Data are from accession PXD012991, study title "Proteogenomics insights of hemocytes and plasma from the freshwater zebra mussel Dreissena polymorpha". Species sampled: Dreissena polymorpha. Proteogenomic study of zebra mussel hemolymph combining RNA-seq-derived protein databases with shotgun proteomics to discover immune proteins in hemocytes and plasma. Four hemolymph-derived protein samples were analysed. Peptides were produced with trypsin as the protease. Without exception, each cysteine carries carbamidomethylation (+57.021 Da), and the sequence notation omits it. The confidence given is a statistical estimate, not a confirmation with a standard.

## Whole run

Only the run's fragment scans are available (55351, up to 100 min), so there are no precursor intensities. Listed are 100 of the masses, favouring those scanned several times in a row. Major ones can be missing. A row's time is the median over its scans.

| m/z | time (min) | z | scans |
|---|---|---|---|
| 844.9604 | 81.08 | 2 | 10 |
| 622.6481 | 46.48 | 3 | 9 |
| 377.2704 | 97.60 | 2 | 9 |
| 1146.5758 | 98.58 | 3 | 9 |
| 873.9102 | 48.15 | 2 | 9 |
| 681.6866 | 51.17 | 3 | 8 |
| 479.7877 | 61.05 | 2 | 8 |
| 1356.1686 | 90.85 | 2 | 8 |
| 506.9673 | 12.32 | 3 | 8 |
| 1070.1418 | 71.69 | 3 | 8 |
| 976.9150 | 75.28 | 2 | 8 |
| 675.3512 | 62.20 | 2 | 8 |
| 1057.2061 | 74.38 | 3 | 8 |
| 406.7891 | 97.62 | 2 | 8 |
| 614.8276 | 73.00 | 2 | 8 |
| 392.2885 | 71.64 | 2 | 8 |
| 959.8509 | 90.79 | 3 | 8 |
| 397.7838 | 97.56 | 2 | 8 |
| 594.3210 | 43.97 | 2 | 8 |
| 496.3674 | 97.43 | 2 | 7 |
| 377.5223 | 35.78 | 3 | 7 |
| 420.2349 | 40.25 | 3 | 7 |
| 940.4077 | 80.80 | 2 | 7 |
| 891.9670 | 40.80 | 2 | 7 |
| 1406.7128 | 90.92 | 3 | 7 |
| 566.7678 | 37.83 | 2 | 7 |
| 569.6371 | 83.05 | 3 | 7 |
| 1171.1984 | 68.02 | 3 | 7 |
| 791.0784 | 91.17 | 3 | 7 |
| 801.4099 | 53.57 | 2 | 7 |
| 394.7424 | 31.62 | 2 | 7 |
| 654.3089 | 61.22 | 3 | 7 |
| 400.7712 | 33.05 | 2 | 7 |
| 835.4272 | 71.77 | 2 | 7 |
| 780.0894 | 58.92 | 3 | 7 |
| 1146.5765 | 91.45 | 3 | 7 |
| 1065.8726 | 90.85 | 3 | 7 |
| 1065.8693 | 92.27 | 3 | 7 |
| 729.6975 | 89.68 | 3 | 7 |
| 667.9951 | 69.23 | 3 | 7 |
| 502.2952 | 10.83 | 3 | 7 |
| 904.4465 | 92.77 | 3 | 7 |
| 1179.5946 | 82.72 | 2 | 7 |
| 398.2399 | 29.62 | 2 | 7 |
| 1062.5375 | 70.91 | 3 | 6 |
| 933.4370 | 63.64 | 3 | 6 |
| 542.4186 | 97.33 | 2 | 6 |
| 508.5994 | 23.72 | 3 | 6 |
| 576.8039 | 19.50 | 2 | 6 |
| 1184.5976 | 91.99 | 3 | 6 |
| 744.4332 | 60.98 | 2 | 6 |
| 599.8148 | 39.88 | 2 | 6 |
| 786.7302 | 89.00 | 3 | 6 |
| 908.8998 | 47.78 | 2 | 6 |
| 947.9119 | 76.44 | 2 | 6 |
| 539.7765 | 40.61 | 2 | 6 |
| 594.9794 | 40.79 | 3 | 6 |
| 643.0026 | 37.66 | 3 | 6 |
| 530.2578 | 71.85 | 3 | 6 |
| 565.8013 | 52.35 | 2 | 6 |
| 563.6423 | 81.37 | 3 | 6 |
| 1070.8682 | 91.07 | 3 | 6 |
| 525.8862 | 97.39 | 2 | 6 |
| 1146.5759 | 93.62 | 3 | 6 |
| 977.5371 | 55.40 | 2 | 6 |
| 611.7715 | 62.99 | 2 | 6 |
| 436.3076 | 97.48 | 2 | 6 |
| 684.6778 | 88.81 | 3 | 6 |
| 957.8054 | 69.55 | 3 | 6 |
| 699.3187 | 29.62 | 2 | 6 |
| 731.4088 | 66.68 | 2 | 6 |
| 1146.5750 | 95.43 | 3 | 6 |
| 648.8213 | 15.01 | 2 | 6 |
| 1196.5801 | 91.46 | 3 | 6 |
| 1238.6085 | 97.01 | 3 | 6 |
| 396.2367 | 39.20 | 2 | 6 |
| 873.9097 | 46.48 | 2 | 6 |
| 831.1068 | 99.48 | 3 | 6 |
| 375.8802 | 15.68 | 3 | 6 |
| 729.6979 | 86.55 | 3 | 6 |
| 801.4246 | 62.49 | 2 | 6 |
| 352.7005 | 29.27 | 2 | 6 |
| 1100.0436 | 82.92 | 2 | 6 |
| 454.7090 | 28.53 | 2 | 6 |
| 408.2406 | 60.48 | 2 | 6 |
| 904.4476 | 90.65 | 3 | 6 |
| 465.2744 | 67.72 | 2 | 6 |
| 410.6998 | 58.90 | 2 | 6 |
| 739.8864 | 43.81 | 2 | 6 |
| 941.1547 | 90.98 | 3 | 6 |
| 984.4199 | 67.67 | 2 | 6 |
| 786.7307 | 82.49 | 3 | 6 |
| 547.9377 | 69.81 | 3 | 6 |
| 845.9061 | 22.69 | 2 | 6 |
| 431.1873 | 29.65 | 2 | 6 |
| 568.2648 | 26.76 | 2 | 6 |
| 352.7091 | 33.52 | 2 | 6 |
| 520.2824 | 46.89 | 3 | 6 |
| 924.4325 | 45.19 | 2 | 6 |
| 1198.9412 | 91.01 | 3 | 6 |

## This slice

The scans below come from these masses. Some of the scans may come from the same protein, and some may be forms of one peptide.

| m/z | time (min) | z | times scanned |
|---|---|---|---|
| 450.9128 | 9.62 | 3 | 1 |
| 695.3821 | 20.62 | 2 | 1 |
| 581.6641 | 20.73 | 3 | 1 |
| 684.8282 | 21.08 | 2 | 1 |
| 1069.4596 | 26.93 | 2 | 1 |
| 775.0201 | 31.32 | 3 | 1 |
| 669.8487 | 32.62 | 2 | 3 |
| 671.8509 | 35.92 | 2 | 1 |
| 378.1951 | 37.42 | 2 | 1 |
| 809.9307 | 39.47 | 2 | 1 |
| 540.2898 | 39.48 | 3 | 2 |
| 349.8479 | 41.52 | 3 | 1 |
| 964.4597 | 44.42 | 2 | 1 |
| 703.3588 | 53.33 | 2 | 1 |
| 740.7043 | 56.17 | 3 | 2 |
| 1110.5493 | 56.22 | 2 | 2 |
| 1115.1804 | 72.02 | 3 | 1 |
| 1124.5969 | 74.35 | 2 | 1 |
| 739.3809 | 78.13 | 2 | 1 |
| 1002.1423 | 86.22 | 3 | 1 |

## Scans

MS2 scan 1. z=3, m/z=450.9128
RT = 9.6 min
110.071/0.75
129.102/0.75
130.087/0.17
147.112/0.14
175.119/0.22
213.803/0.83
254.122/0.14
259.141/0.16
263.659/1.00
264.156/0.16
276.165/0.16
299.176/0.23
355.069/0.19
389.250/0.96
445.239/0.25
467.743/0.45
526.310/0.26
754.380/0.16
Peak identities:
* 175.119 = y1
* 276.165 = y2
* 389.250 = y3
* 526.310 = y4
* 263.659 = y4++
* 299.176 = y5++
* 754.380 = b6
* 259.141 = y2-NH3
* 467.743 = y8-H2O++
* 254.122 = b2-NH3
* 445.239 = precursor-NH3+++
* 110.071 = imm. H
Putative peptide: NRKPEEAHLTR (prob. 0.99)

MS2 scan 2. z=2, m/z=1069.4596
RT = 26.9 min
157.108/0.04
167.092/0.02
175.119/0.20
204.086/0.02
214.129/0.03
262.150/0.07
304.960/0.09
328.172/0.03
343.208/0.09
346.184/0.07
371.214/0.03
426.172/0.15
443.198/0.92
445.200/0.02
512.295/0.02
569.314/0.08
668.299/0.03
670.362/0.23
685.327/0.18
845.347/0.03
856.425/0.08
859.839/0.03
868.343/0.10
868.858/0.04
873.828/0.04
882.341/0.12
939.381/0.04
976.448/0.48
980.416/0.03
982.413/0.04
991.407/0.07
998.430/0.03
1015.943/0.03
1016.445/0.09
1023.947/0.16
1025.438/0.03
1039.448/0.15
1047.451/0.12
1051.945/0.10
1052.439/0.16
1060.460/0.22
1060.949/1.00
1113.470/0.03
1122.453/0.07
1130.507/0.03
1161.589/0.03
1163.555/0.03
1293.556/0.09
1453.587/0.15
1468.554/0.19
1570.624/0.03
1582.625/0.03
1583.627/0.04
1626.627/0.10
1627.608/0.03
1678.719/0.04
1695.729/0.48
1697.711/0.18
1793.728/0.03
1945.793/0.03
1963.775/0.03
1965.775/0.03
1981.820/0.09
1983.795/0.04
Peak identities: no assignments
Putative peptide: unassigned

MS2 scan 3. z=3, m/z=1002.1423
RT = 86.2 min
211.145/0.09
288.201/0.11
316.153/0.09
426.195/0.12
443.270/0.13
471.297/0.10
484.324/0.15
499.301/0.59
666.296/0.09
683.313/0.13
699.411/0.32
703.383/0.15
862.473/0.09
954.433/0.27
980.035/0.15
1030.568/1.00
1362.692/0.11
Peak identities:
* 499.301 = y4
* 699.411 = y6
* 862.473 = y7
* 1030.568 = y9
* 683.313 = b6
* 954.433 = b9
* 666.296 = b6-NH3
* 211.145 = LP internal
* 426.195 = PVND internal
Putative peptide: APVNDWAAEMESLDIDTDPAYSLPINR via the M+1 peak (prob. 0.60)

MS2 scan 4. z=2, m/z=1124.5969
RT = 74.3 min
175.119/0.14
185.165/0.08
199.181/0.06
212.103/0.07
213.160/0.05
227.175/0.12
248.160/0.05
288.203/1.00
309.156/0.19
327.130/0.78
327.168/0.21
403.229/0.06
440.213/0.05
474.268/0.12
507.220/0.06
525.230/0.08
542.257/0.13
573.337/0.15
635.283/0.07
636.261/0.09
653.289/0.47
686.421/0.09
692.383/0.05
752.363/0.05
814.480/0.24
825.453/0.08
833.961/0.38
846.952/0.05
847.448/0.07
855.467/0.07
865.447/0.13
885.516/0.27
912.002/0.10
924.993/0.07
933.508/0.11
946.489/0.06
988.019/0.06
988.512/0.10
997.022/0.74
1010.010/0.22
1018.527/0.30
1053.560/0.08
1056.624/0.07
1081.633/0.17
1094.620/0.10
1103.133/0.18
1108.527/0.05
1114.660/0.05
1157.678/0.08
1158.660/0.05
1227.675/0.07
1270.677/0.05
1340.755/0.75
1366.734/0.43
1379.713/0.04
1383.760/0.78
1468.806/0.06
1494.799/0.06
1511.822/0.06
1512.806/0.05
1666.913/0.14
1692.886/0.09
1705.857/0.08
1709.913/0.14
Peak identities:
* 175.119 = y1
* 288.203 = y2
* 403.229 = y3
* 474.268 = y4
* 573.337 = y5
* 686.421 = y6
* 814.480 = y8
* 885.516 = y9
* 1056.624 = y10
* 1383.760 = y13
* 692.383 = y13++
* 1511.822 = y14
* 1709.913 = y16
* 855.467 = y16++
* 1018.527 = y20++
* 213.160 = b2
* 865.447 = b9
* 1366.734 = y13-NH3
* 1494.799 = y14-NH3
* 1692.886 = y16-NH3
* 846.952 = y16-NH3++
* 1010.010 = y20-NH3++
* 185.165 = a2
* 212.103 = PGG internal
* 309.156 = PTQ-H2O internal
* 327.130 = PGGD internal
* 327.168 = PTQ internal
* 525.230 = PGGDPT internal
* 847.448 = y16-NH3++ M+1
Putative peptide: VLPGGDPTQPETK(carb)AGAIVADIR (prob. 0.90)

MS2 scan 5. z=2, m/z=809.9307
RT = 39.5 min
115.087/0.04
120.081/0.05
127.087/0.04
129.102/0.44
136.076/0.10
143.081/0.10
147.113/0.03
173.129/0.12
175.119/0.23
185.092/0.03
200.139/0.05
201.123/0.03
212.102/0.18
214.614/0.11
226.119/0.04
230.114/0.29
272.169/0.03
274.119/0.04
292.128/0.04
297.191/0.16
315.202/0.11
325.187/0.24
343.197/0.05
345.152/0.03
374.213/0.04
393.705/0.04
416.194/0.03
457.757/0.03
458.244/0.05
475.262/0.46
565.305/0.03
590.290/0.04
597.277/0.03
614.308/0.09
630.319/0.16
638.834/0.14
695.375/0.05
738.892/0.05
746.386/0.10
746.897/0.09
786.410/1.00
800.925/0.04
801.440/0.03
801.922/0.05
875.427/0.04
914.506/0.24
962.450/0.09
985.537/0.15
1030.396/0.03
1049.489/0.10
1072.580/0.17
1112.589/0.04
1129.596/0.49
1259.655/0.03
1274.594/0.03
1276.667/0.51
Peak identities:
* 175.119 = y1
* 374.213 = y3
* 475.262 = y4
* 590.290 = y5
* 786.410 = y7
* 914.506 = y8
* 457.757 = y8++
* 985.537 = y9
* 1072.580 = y10
* 1129.596 = y11
* 565.305 = y11++
* 1276.667 = y12
* 638.834 = y12++
* 695.375 = y13++
* 738.892 = y14++
* 143.081 = b2
* 230.114 = b3
* 343.197 = b4
* 630.319 = y12-NH3++
* 212.102 = b3-H2O
* 325.187 = b4-H2O
* 115.087 = a2
* 315.202 = a4
* 800.925 = precursor-H2O++
* 173.129 = SI-CO internal
* 200.139 = AK internal
* 201.123 = SI internal
* 274.119 = FGS-H2O internal
* 292.128 = FGS internal
* 297.191 = AKP internal
* 120.081 = imm. F
Putative peptide: AASIFGSAKPVDTAQR (prob. 0.99)

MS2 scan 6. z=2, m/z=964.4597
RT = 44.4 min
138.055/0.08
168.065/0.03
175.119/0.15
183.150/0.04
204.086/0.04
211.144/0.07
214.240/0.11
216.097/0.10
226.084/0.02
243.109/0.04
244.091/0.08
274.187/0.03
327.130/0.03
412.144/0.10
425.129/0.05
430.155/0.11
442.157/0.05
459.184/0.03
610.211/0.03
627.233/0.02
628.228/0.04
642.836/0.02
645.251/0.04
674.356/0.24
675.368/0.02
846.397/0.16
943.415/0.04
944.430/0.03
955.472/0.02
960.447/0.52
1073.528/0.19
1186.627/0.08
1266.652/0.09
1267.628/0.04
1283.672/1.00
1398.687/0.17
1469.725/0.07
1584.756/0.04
Peak identities:
* 175.119 = y1
* 274.187 = y2
* 674.356 = y6
* 846.397 = y8
* 960.447 = y9
* 1073.528 = y10
* 1186.627 = y11
* 1283.672 = y12
* 1398.687 = y13
* 1469.725 = y14
* 1584.756 = y15
* 216.097 = b2
* 459.184 = b4
* 645.251 = b6
* 943.415 = y9-NH3
* 1266.652 = y12-NH3
* 327.130 = b3-NH3
* 442.157 = b4-NH3
* 627.233 = b6-H2O
* 628.228 = b6-NH3
* 183.150 = PL-CO internal
* 211.144 = PL internal
* 243.109 = NQ internal
* 244.091 = QD internal
* 430.155 = QDAD internal
Putative peptide: TNQDADPLINGDSQNAVR (prob. 0.99)

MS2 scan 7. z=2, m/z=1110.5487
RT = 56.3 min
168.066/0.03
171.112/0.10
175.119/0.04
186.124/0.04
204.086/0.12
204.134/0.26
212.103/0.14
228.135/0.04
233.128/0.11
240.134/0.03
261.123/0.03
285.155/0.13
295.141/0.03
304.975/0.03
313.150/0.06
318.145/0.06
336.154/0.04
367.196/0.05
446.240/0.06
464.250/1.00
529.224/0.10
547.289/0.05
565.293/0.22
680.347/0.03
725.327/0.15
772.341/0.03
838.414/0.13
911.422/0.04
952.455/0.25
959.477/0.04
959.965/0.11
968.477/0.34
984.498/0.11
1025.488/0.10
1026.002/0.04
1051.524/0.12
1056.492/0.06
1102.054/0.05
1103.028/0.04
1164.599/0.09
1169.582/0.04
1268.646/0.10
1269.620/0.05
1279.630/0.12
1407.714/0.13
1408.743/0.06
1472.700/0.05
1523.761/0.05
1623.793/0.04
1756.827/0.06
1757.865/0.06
Peak identities:
* 204.134 = y2
* 367.196 = y3
* 464.250 = y4
* 565.293 = y5
* 725.327 = y6
* 838.414 = y7
* 952.455 = y8
* 1051.524 = y9
* 1164.599 = y10
* 1279.630 = y11
* 1407.714 = y12
* 1623.793 = y14
* 968.477 = y17++
* 1025.488 = y18++
* 171.112 = b2
* 285.155 = b3
* 1056.492 = b10
* 1169.582 = b11
* 1268.646 = b12
* 1756.827 = b16
* 186.124 = y2-H2O
* 446.240 = y4-H2O
* 547.289 = y5-H2O
* 911.422 = y16-NH3++
* 959.477 = y17-H2O++
* 959.965 = y17-NH3++
* 212.103 = NP internal
* 228.135 = LN internal
* 233.128 = PY-CO internal
* 261.123 = PY internal
* 295.141 = PNT-H2O internal
* 313.150 = PNT internal
* 318.145 = PYG internal
* 529.224 = PNTTD internal
Putative peptide: GLNPNTTDKDLVNLCTPYGK (prob. 0.99)

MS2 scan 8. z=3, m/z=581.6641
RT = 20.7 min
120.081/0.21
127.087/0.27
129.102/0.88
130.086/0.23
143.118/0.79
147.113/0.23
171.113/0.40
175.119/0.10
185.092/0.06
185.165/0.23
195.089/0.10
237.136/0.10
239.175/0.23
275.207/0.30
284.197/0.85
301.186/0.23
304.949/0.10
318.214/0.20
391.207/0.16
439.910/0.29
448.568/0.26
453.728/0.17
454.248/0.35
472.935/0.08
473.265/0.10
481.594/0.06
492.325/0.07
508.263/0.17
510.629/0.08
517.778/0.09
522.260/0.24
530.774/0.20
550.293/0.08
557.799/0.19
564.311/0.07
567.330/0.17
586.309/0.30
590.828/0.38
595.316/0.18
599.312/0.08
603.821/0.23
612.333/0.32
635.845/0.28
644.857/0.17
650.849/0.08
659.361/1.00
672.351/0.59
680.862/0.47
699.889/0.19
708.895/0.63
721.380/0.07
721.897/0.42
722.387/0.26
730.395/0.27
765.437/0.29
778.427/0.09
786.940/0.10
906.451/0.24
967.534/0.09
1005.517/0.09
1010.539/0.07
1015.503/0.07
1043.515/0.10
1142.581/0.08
Peak identities: no assignments
Putative peptide: unassigned

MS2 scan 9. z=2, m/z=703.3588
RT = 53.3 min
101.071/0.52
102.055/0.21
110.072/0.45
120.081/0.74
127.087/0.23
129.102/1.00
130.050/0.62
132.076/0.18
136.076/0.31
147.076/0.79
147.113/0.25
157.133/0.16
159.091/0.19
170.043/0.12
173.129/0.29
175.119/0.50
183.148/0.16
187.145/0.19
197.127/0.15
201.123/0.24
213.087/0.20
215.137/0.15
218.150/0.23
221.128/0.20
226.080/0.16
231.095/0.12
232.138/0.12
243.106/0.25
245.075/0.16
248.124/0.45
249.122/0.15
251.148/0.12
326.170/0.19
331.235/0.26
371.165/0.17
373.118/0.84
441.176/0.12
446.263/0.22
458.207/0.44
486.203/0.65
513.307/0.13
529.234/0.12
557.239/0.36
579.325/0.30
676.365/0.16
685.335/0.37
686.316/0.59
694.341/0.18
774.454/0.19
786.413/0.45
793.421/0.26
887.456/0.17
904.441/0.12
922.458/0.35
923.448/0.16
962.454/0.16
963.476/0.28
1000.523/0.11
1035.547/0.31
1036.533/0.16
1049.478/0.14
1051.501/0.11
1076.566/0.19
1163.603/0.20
Peak identities:
* 175.119 = y1
* 232.138 = y2
* 579.325 = y5
* 694.341 = y6
* 793.421 = y7
* 922.458 = y8
* 1035.547 = y9
* 1163.603 = y10
* 243.106 = b2
* 371.165 = b3
* 904.441 = y8-H2O
* 226.080 = b2-NH3
* 101.071 = imm. Q
* 102.055 = imm. E
* 136.076 = imm. Y
Putative peptide: NQQLEVDYAIGR (prob. 0.99)

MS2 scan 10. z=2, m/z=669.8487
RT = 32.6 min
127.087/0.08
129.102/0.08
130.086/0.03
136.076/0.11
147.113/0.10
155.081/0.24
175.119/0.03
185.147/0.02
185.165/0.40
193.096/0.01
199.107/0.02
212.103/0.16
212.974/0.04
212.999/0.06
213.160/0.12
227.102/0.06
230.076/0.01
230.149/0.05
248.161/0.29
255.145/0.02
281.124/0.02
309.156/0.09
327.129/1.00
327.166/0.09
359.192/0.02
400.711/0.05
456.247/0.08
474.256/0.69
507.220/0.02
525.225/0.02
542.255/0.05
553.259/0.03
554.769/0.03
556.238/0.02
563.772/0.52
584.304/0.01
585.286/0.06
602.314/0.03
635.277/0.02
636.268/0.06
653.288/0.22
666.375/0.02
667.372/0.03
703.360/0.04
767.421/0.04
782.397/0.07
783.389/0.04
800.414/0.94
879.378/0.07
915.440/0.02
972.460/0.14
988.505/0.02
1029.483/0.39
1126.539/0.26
Compared with scan 4, the neutral mass is about 909.50 Da lighter. The peaks in common include that scan's b2. Shifted by that mass, divided by the ion's charge: scan 4's y13 to 474.256 (y4 here), y14 to 602.314 (y5 here), y16 to 800.414 (y7 here), y16++ to 400.711 (y7++ here), y20++ to 563.772 (y11++ here).
Peak identities:
* 147.113 = y1
* 248.161 = y2
* 474.256 = y4
* 602.314 = y5
* 703.360 = y6
* 800.414 = y7
* 400.711 = y7++
* 915.440 = y8
* 972.460 = y9
* 1029.483 = y10
* 1126.539 = y11
* 563.772 = y11++
* 213.160 = b2
* 129.102 = y1-H2O
* 130.086 = y1-NH3
* 230.149 = y2-H2O
* 359.192 = y3-H2O
* 456.247 = y4-H2O
* 584.304 = y5-H2O
* 585.286 = y5-NH3
* 782.397 = y7-H2O
* 783.389 = y7-NH3
* 554.769 = y11-H2O++
* 185.165 = a2
* 127.087 = PG-CO internal
* 155.081 = PG internal
* 199.107 = PT internal
* 212.103 = PGG internal
* 227.102 = PE internal
* 230.076 = GGD internal
* 309.156 = PTQ-H2O internal
* 327.129 = PGGD internal
* 327.166 = PTQ internal
* 553.259 = PTQPE internal
Putative peptide: VLPGGDPTQPETK (prob. 0.99)

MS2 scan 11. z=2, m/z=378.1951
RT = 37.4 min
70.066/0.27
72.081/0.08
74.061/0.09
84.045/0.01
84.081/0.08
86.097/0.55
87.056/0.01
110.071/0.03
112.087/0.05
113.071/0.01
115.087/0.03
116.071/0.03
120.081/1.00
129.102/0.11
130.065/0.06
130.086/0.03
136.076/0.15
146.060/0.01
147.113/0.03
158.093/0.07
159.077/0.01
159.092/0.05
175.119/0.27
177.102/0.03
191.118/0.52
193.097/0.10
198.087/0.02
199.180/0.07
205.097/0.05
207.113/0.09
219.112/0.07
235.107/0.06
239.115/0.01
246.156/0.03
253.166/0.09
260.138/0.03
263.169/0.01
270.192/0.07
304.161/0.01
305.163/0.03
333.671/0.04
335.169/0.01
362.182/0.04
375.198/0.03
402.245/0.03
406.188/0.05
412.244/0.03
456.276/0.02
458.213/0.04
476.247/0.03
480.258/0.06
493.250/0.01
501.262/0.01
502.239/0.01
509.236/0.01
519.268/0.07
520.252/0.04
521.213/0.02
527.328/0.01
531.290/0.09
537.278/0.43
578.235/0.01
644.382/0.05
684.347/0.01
Peak identities:
* 175.119 = y1
* 480.258 = y4
* 537.278 = y5
* 684.347 = y6
* 219.112 = b2
* 158.093 = y1-NH3
* 305.163 = y2-NH3
* 362.182 = y3-NH3
* 519.268 = y5-H2O
* 520.252 = y5-NH3
* 260.138 = y5-H2O++
* 333.671 = y6-H2O++
* 191.118 = a2
* 159.077 = GT internal
* 177.102 = FG-CO internal
* 205.097 = FG internal
* 74.061 = imm. T
* 112.087 = imm. R-NH3
* 120.081 = imm. F
Putative peptide: AFGTGFR (prob. 0.95)

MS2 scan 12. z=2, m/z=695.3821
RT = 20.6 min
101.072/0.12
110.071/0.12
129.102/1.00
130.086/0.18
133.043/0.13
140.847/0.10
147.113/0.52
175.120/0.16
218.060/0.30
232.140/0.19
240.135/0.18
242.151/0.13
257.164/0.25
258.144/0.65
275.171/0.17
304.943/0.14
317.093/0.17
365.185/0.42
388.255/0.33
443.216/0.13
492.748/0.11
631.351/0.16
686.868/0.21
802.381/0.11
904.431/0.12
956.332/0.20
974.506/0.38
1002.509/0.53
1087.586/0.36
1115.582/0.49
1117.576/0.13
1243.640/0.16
Peak identities:
* 147.113 = y1
* 275.171 = y2
* 388.255 = y3
* 802.381 = b6
* 1002.509 = b8
* 1115.582 = b9
* 1243.640 = b10
* 129.102 = y1-H2O
* 130.086 = y1-NH3
* 258.144 = y2-NH3
* 443.216 = b7-H2O++
* 492.748 = b8-H2O++
* 974.506 = a8
* 1087.586 = a9
* 686.868 = precursor-NH3++
* 242.151 = LQ internal
* 101.072 = imm. Q
Putative peptide: KREEMQTVLQK (prob. 0.90)

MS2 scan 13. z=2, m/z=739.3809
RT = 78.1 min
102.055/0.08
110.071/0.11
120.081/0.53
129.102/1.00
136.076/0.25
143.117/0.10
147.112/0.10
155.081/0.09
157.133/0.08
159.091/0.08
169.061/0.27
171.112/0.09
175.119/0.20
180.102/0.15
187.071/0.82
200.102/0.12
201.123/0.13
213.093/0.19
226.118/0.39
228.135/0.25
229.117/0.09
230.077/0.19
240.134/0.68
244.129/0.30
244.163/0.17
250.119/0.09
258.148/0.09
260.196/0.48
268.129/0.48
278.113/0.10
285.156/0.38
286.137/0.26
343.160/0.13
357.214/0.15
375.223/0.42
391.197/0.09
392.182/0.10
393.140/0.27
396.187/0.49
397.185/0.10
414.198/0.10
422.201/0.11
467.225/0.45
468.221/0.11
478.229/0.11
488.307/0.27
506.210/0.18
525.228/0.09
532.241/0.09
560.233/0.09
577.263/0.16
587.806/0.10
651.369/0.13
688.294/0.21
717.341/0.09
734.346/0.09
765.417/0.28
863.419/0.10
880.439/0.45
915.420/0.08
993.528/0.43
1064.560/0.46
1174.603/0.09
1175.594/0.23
Peak identities:
* 260.196 = y2
* 375.223 = y3
* 488.307 = y4
* 651.369 = y5
* 765.417 = y6
* 880.439 = y7
* 993.528 = y8
* 1064.560 = y9
* 187.071 = b2
* 286.137 = b3
* 414.198 = b4
* 357.214 = y3-H2O
* 863.419 = y7-NH3
* 1174.603 = y10-H2O
* 1175.594 = y10-NH3
* 587.806 = y10-H2O++
* 169.061 = b2-H2O
* 268.129 = b3-H2O
* 396.187 = b4-H2O
* 467.225 = b5-H2O
* 102.055 = a1
* 200.102 = QA internal
* 201.123 = LD-CO internal
* 228.135 = VQ internal
* 229.117 = LD internal
* 230.077 = DN internal
* 244.129 = DK internal
* 250.119 = NY-CO internal
* 278.113 = NY internal
* 285.156 = GVQ internal
* 343.160 = LDN internal
* 391.197 = NYL internal
* 392.182 = YLD internal
* 393.140 = DNY internal
* 136.076 = imm. Y
Putative peptide: EGVQALDNYLDKL (prob. 0.99)

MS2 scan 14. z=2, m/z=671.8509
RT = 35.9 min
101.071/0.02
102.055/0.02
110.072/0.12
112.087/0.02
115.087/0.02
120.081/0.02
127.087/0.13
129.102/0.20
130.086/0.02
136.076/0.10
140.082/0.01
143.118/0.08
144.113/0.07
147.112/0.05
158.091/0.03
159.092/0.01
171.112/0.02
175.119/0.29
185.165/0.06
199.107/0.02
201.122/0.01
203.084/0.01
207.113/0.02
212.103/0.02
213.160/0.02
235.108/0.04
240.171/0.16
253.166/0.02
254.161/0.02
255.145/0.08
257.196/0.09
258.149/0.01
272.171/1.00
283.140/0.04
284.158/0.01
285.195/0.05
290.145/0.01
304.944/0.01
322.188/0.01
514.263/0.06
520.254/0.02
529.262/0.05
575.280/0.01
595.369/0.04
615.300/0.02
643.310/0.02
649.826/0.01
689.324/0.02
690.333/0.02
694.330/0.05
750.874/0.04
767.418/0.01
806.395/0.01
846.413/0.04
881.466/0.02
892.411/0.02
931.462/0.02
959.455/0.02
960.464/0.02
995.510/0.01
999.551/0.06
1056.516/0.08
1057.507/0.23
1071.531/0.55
Peak identities: no assignments
Putative peptide: no peptide assigned

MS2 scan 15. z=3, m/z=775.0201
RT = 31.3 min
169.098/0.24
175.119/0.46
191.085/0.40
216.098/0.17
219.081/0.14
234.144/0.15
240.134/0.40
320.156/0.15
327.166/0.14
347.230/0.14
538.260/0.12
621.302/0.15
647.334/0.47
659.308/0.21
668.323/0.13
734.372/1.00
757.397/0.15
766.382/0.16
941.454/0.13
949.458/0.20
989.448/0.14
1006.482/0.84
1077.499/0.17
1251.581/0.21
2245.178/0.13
Peak identities:
* 234.144 = y2
* 347.230 = y3
* 647.334 = y6
* 734.372 = y7
* 949.458 = y9
* 1006.482 = y10
* 1251.581 = y13
* 219.081 = b2
* 989.448 = y10-NH3
* 191.085 = a2
* 169.098 = PA internal
* 216.098 = NT internal
* 240.134 = PAA internal
* 327.166 = PAAS internal
* 538.260 = PAASPN internal
Putative peptide: SMPAASPNTSQSSAGSQSGDQLSK (prob. 0.90)

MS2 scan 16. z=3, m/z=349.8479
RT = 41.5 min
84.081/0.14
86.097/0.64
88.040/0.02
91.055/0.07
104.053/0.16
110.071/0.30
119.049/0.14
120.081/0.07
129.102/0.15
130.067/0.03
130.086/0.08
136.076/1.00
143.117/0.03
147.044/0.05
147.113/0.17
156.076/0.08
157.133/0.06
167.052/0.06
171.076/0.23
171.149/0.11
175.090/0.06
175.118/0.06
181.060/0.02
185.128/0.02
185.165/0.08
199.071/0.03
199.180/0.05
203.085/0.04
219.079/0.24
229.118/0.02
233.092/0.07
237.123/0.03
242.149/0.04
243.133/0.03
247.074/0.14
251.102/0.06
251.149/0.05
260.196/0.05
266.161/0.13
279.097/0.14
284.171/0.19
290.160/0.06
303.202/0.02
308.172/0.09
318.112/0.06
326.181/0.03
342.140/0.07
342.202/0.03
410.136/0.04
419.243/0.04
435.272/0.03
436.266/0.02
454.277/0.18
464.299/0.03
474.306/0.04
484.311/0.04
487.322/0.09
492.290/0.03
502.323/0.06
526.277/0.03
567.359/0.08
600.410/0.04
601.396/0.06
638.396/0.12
Peak identities:
* 147.113 = y1
* 284.171 = y2
* 454.277 = y4
* 567.359 = y5
* 638.396 = y6
* 279.097 = b2
* 410.136 = b3
* 129.102 = y1-H2O
* 130.086 = y1-NH3
* 266.161 = y2-H2O
* 436.266 = y4-H2O
* 251.102 = a2
* 157.133 = AI-CO internal
* 175.090 = MA-CO internal
* 185.128 = AI internal
* 203.085 = MA internal
* 219.079 = DM-CO internal
* 242.149 = AIG internal
* 247.074 = DM internal
* 251.149 = LH internal
* 308.172 = GLH internal
* 318.112 = DMA internal
* 84.081 = imm. K-NH3
* 86.097 = imm. L/I
* 88.040 = imm. D
* 104.053 = imm. M
* 110.071 = imm. H
* 136.076 = imm. Y
Putative peptide: YDMAIGLHK (prob. 0.99)

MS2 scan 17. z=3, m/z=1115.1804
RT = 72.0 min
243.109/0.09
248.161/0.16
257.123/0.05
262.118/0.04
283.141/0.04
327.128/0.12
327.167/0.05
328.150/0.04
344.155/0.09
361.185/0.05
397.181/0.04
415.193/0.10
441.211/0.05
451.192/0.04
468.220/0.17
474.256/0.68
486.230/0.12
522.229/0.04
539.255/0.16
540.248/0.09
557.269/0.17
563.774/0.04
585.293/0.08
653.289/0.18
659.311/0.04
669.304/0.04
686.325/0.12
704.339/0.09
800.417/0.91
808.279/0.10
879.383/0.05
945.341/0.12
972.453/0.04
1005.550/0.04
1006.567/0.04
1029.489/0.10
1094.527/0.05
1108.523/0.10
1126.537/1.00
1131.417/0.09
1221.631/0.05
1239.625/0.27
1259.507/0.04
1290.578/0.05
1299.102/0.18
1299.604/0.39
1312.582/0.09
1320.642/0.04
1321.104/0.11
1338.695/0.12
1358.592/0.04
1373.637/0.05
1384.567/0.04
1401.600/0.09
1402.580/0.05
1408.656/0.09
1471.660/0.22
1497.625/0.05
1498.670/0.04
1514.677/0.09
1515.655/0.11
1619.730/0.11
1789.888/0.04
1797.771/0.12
Peak identities:
* 248.161 = y2
* 474.256 = y4
* 800.417 = y7
* 1029.489 = y10
* 1126.537 = y11
* 563.774 = y11++
* 1239.625 = y12
* 1338.695 = y13
* 486.230 = b6
* 557.269 = b7
* 704.339 = b8
* 1321.104 = b24++
* 585.293 = y5-NH3
* 1108.523 = y11-H2O
* 283.141 = b4-H2O
* 468.220 = b6-H2O
* 539.255 = b7-H2O
* 540.248 = b7-NH3
* 686.325 = b8-H2O
* 1312.582 = b24-NH3++
* 243.109 = GGQ internal
* 257.123 = GQA internal
* 327.128 = PGGD internal
* 327.167 = PTQ internal
* 328.150 = PET internal
* 344.155 = TGGQ internal
* 808.279 = PQCCFD internal
Putative peptide: AATGGQAFPQCCFDHWK(carb)VLPGGDPTQPETK (prob. 0.40)

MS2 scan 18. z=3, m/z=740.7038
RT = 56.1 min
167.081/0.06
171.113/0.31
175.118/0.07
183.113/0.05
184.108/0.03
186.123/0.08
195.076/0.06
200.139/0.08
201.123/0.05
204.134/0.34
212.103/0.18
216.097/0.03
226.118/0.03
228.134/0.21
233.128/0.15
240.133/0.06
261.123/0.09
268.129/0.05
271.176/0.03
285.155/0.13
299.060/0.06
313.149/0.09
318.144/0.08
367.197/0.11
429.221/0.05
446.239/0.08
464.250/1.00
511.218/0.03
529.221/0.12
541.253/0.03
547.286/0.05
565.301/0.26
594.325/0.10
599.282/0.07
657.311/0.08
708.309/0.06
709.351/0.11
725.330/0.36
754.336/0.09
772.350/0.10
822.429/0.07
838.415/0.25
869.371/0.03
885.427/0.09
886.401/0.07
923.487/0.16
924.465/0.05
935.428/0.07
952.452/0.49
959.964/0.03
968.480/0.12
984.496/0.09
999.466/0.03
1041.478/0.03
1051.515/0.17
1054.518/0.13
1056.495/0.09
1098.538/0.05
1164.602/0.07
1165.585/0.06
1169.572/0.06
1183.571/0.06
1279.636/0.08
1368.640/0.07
The same neutral mass as scan 7, at another charge and at about the same time. Shared peaks include that scan's y5, y6, y7, y8, y9, y10, y11 and y17++.
Peak identities:
* 204.134 = y2
* 367.197 = y3
* 464.250 = y4
* 565.301 = y5
* 725.330 = y6
* 838.415 = y7
* 952.452 = y8
* 1051.515 = y9
* 1164.602 = y10
* 1279.636 = y11
* 968.480 = y17++
* 171.113 = b2
* 285.155 = b3
* 1056.495 = b10
* 1169.572 = b11
* 186.123 = y2-H2O
* 446.239 = y4-H2O
* 547.286 = y5-H2O
* 708.309 = y6-NH3
* 935.428 = y8-NH3
* 959.964 = y17-NH3++
* 268.129 = b3-NH3
* 184.108 = NP-CO internal
* 200.139 = LN-CO internal
* 212.103 = NP internal
* 216.097 = NT internal
* 228.134 = LN internal
* 233.128 = PY-CO internal
* 261.123 = PY internal
* 313.149 = PNT internal
* 318.144 = PYG internal
Putative peptide: GLNPNTTDKDLVNLCTPYGK (prob. 0.99)

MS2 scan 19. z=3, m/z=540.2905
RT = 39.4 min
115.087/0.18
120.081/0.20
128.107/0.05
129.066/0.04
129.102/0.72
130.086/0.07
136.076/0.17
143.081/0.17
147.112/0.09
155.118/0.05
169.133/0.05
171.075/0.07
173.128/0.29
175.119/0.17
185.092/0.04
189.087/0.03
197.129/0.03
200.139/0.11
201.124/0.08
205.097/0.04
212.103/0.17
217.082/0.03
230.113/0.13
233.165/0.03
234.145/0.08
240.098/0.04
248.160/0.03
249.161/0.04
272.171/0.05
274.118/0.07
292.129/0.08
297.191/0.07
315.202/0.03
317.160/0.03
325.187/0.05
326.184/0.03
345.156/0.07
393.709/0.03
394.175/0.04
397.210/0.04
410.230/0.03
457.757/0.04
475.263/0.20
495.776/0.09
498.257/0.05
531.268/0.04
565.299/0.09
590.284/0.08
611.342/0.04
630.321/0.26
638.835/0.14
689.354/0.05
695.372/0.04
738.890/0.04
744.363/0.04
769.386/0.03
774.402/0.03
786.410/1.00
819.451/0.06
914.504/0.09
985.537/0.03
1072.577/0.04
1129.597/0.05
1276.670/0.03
Same neutral mass as scan 5, in a different charge state and at about the same time. Recurring here: that scan's y9, y10, y11, y11++, y12, y12++, y13++ and y14++.
Peak identities:
* 175.119 = y1
* 475.263 = y4
* 590.284 = y5
* 689.354 = y6
* 786.410 = y7
* 393.709 = y7++
* 914.504 = y8
* 457.757 = y8++
* 985.537 = y9
* 1072.577 = y10
* 1129.597 = y11
* 565.299 = y11++
* 1276.670 = y12
* 638.835 = y12++
* 695.372 = y13++
* 738.890 = y14++
* 774.402 = y15++
* 143.081 = b2
* 230.113 = b3
* 769.386 = y7-NH3
* 630.321 = y12-NH3++
* 212.103 = b3-H2O
* 325.187 = b4-H2O
* 115.087 = a2
* 169.133 = PV-CO internal
* 173.128 = SI-CO internal
* 189.087 = DT-CO internal
* 197.129 = PV internal
* 200.139 = AK internal
* 201.124 = SI internal
* 205.097 = FG internal
* 217.082 = DT internal
* 274.118 = FGS-H2O internal
* 292.129 = FGS internal
* 297.191 = AKP internal
* 120.081 = imm. F
Putative peptide: AASIFGSAKPVDTAQR (prob. 0.99)

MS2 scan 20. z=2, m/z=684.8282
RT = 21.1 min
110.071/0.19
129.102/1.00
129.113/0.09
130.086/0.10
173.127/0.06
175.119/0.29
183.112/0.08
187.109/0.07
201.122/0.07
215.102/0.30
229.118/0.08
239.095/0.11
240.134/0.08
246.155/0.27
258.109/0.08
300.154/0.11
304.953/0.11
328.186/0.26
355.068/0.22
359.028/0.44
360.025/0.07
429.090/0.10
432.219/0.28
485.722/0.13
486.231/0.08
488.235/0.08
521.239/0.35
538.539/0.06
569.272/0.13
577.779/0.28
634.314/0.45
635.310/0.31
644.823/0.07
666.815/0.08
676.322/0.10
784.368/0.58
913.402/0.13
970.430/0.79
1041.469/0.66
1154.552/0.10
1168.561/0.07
Peak identities:
* 175.119 = y1
* 246.155 = y2
* 432.219 = y4
* 569.272 = y5
* 784.368 = y7
* 913.402 = y8
* 970.430 = y9
* 485.722 = y9++
* 1041.469 = y10
* 521.239 = y10++
* 1154.552 = y11
* 577.779 = y11++
* 215.102 = b2
* 328.186 = b3
* 187.109 = a2
* 201.122 = DL-CO internal
* 229.118 = DL internal
* 258.109 = AGE internal
* 300.154 = DLA internal
* 110.071 = imm. H
* 129.113 = imm. R
Putative peptide: VDLAGESQHGEAR (prob. 0.99)

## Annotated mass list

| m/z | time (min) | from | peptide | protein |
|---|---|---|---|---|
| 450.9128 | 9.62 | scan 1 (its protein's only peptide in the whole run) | NRKPEEAHLTR | Uncharacterized protein (A0A9D4GLW1) (rests on one peptide) |
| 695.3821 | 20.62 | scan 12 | KREEMQTVLQK | Large ribosomal subunit protein eL36 (A0A9D4DAZ4) |
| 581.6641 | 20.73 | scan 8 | no label | - |
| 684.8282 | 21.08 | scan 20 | VDLAGESQHGEAR | RRM domain-containing protein (A0A9D4BQJ2) |
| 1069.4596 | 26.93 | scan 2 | no label | - |
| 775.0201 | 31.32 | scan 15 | SMPAASPNTSQSSAGSQSGDQLSK | RRM domain-containing protein (A0A9D4CAY4) |
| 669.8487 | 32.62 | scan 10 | VLPGGDPTQPETK | Elongation factor EFG domain-containing protein (A0A9D4QL98) |
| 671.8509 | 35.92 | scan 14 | no label | - |
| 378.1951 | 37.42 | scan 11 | AFGTGFR | RRM domain-containing protein (A0A9D4BQJ2) |
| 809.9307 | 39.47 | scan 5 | AASIFGSAKPVDTAQR | RRM domain-containing protein (A0A9D4BQJ2) |
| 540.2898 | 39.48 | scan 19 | AASIFGSAKPVDTAQR | RRM domain-containing protein (A0A9D4BQJ2) |
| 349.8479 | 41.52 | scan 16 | YDMAIGLHK | Large ribosomal subunit protein eL36 (A0A9D4DAZ4) |
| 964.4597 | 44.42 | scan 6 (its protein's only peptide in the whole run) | TNQDADPLINGDSQNAVR | Uncharacterized protein (A0A9D4CT93) (rests on one peptide) |
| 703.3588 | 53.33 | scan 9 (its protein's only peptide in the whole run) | NQQLEVDYAIGR | PCI domain-containing protein (A0A9D4GXN9) (rests on one peptide) |
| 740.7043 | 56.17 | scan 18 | GLNPNTTDKDLVNLCTPYGK | RRM domain-containing protein (A0A9D4CAY4) |
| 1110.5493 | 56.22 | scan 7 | GLNPNTTDKDLVNLCTPYGK | RRM domain-containing protein (A0A9D4CAY4) |
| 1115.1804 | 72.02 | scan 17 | AATGGQAFPQCCFDHWK(carb)VLPGGDPTQPETK (only a guess) | Elongation factor EFG domain-containing protein (A0A9D4QL98), if the peptide is right |
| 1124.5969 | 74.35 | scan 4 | VLPGGDPTQPETK(carb)AGAIVADIR | Elongation factor EFG domain-containing protein (A0A9D4QL98) |
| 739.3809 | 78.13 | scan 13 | EGVQALDNYLDKL | Elongation factor EFG domain-containing protein (A0A9D4QL98) |
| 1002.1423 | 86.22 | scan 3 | APVNDWAAEMESLDIDTDPAYSLPINR via the M+1 peak (uncertain) | RRM domain-containing protein (A0A9D4BQJ2), if the peptide is right |

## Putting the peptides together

- Scans 4, 10 and 13: 3 peptides of Elongation factor EFG domain-containing protein (DPMN_107684, A0A9D4QL98). These scans cover residues 86-107 and 114-126 of its 126 residues. Scan 17 may belong here too.
- Scans 5, 11, 19 and 20: 3 peptides of RRM domain-containing protein (DPMN_076466, A0A9D4BQJ2). These scans cover residues 160-172, 322-328 and 419-434 of its 729 residues. Scan 3 may belong here too.
- Scans 7, 15 and 18: 2 peptides of RRM domain-containing protein (DPMN_063662, A0A9D4CAY4). These scans cover residues 16-39 and 46-65 of its 322 residues.
- Scans 12 and 16: 2 peptides of Large ribosomal subunit protein eL36 (DPMN_048300, A0A9D4DAZ4). These scans cover residues 6-14 and 89-99 of its 108 residues.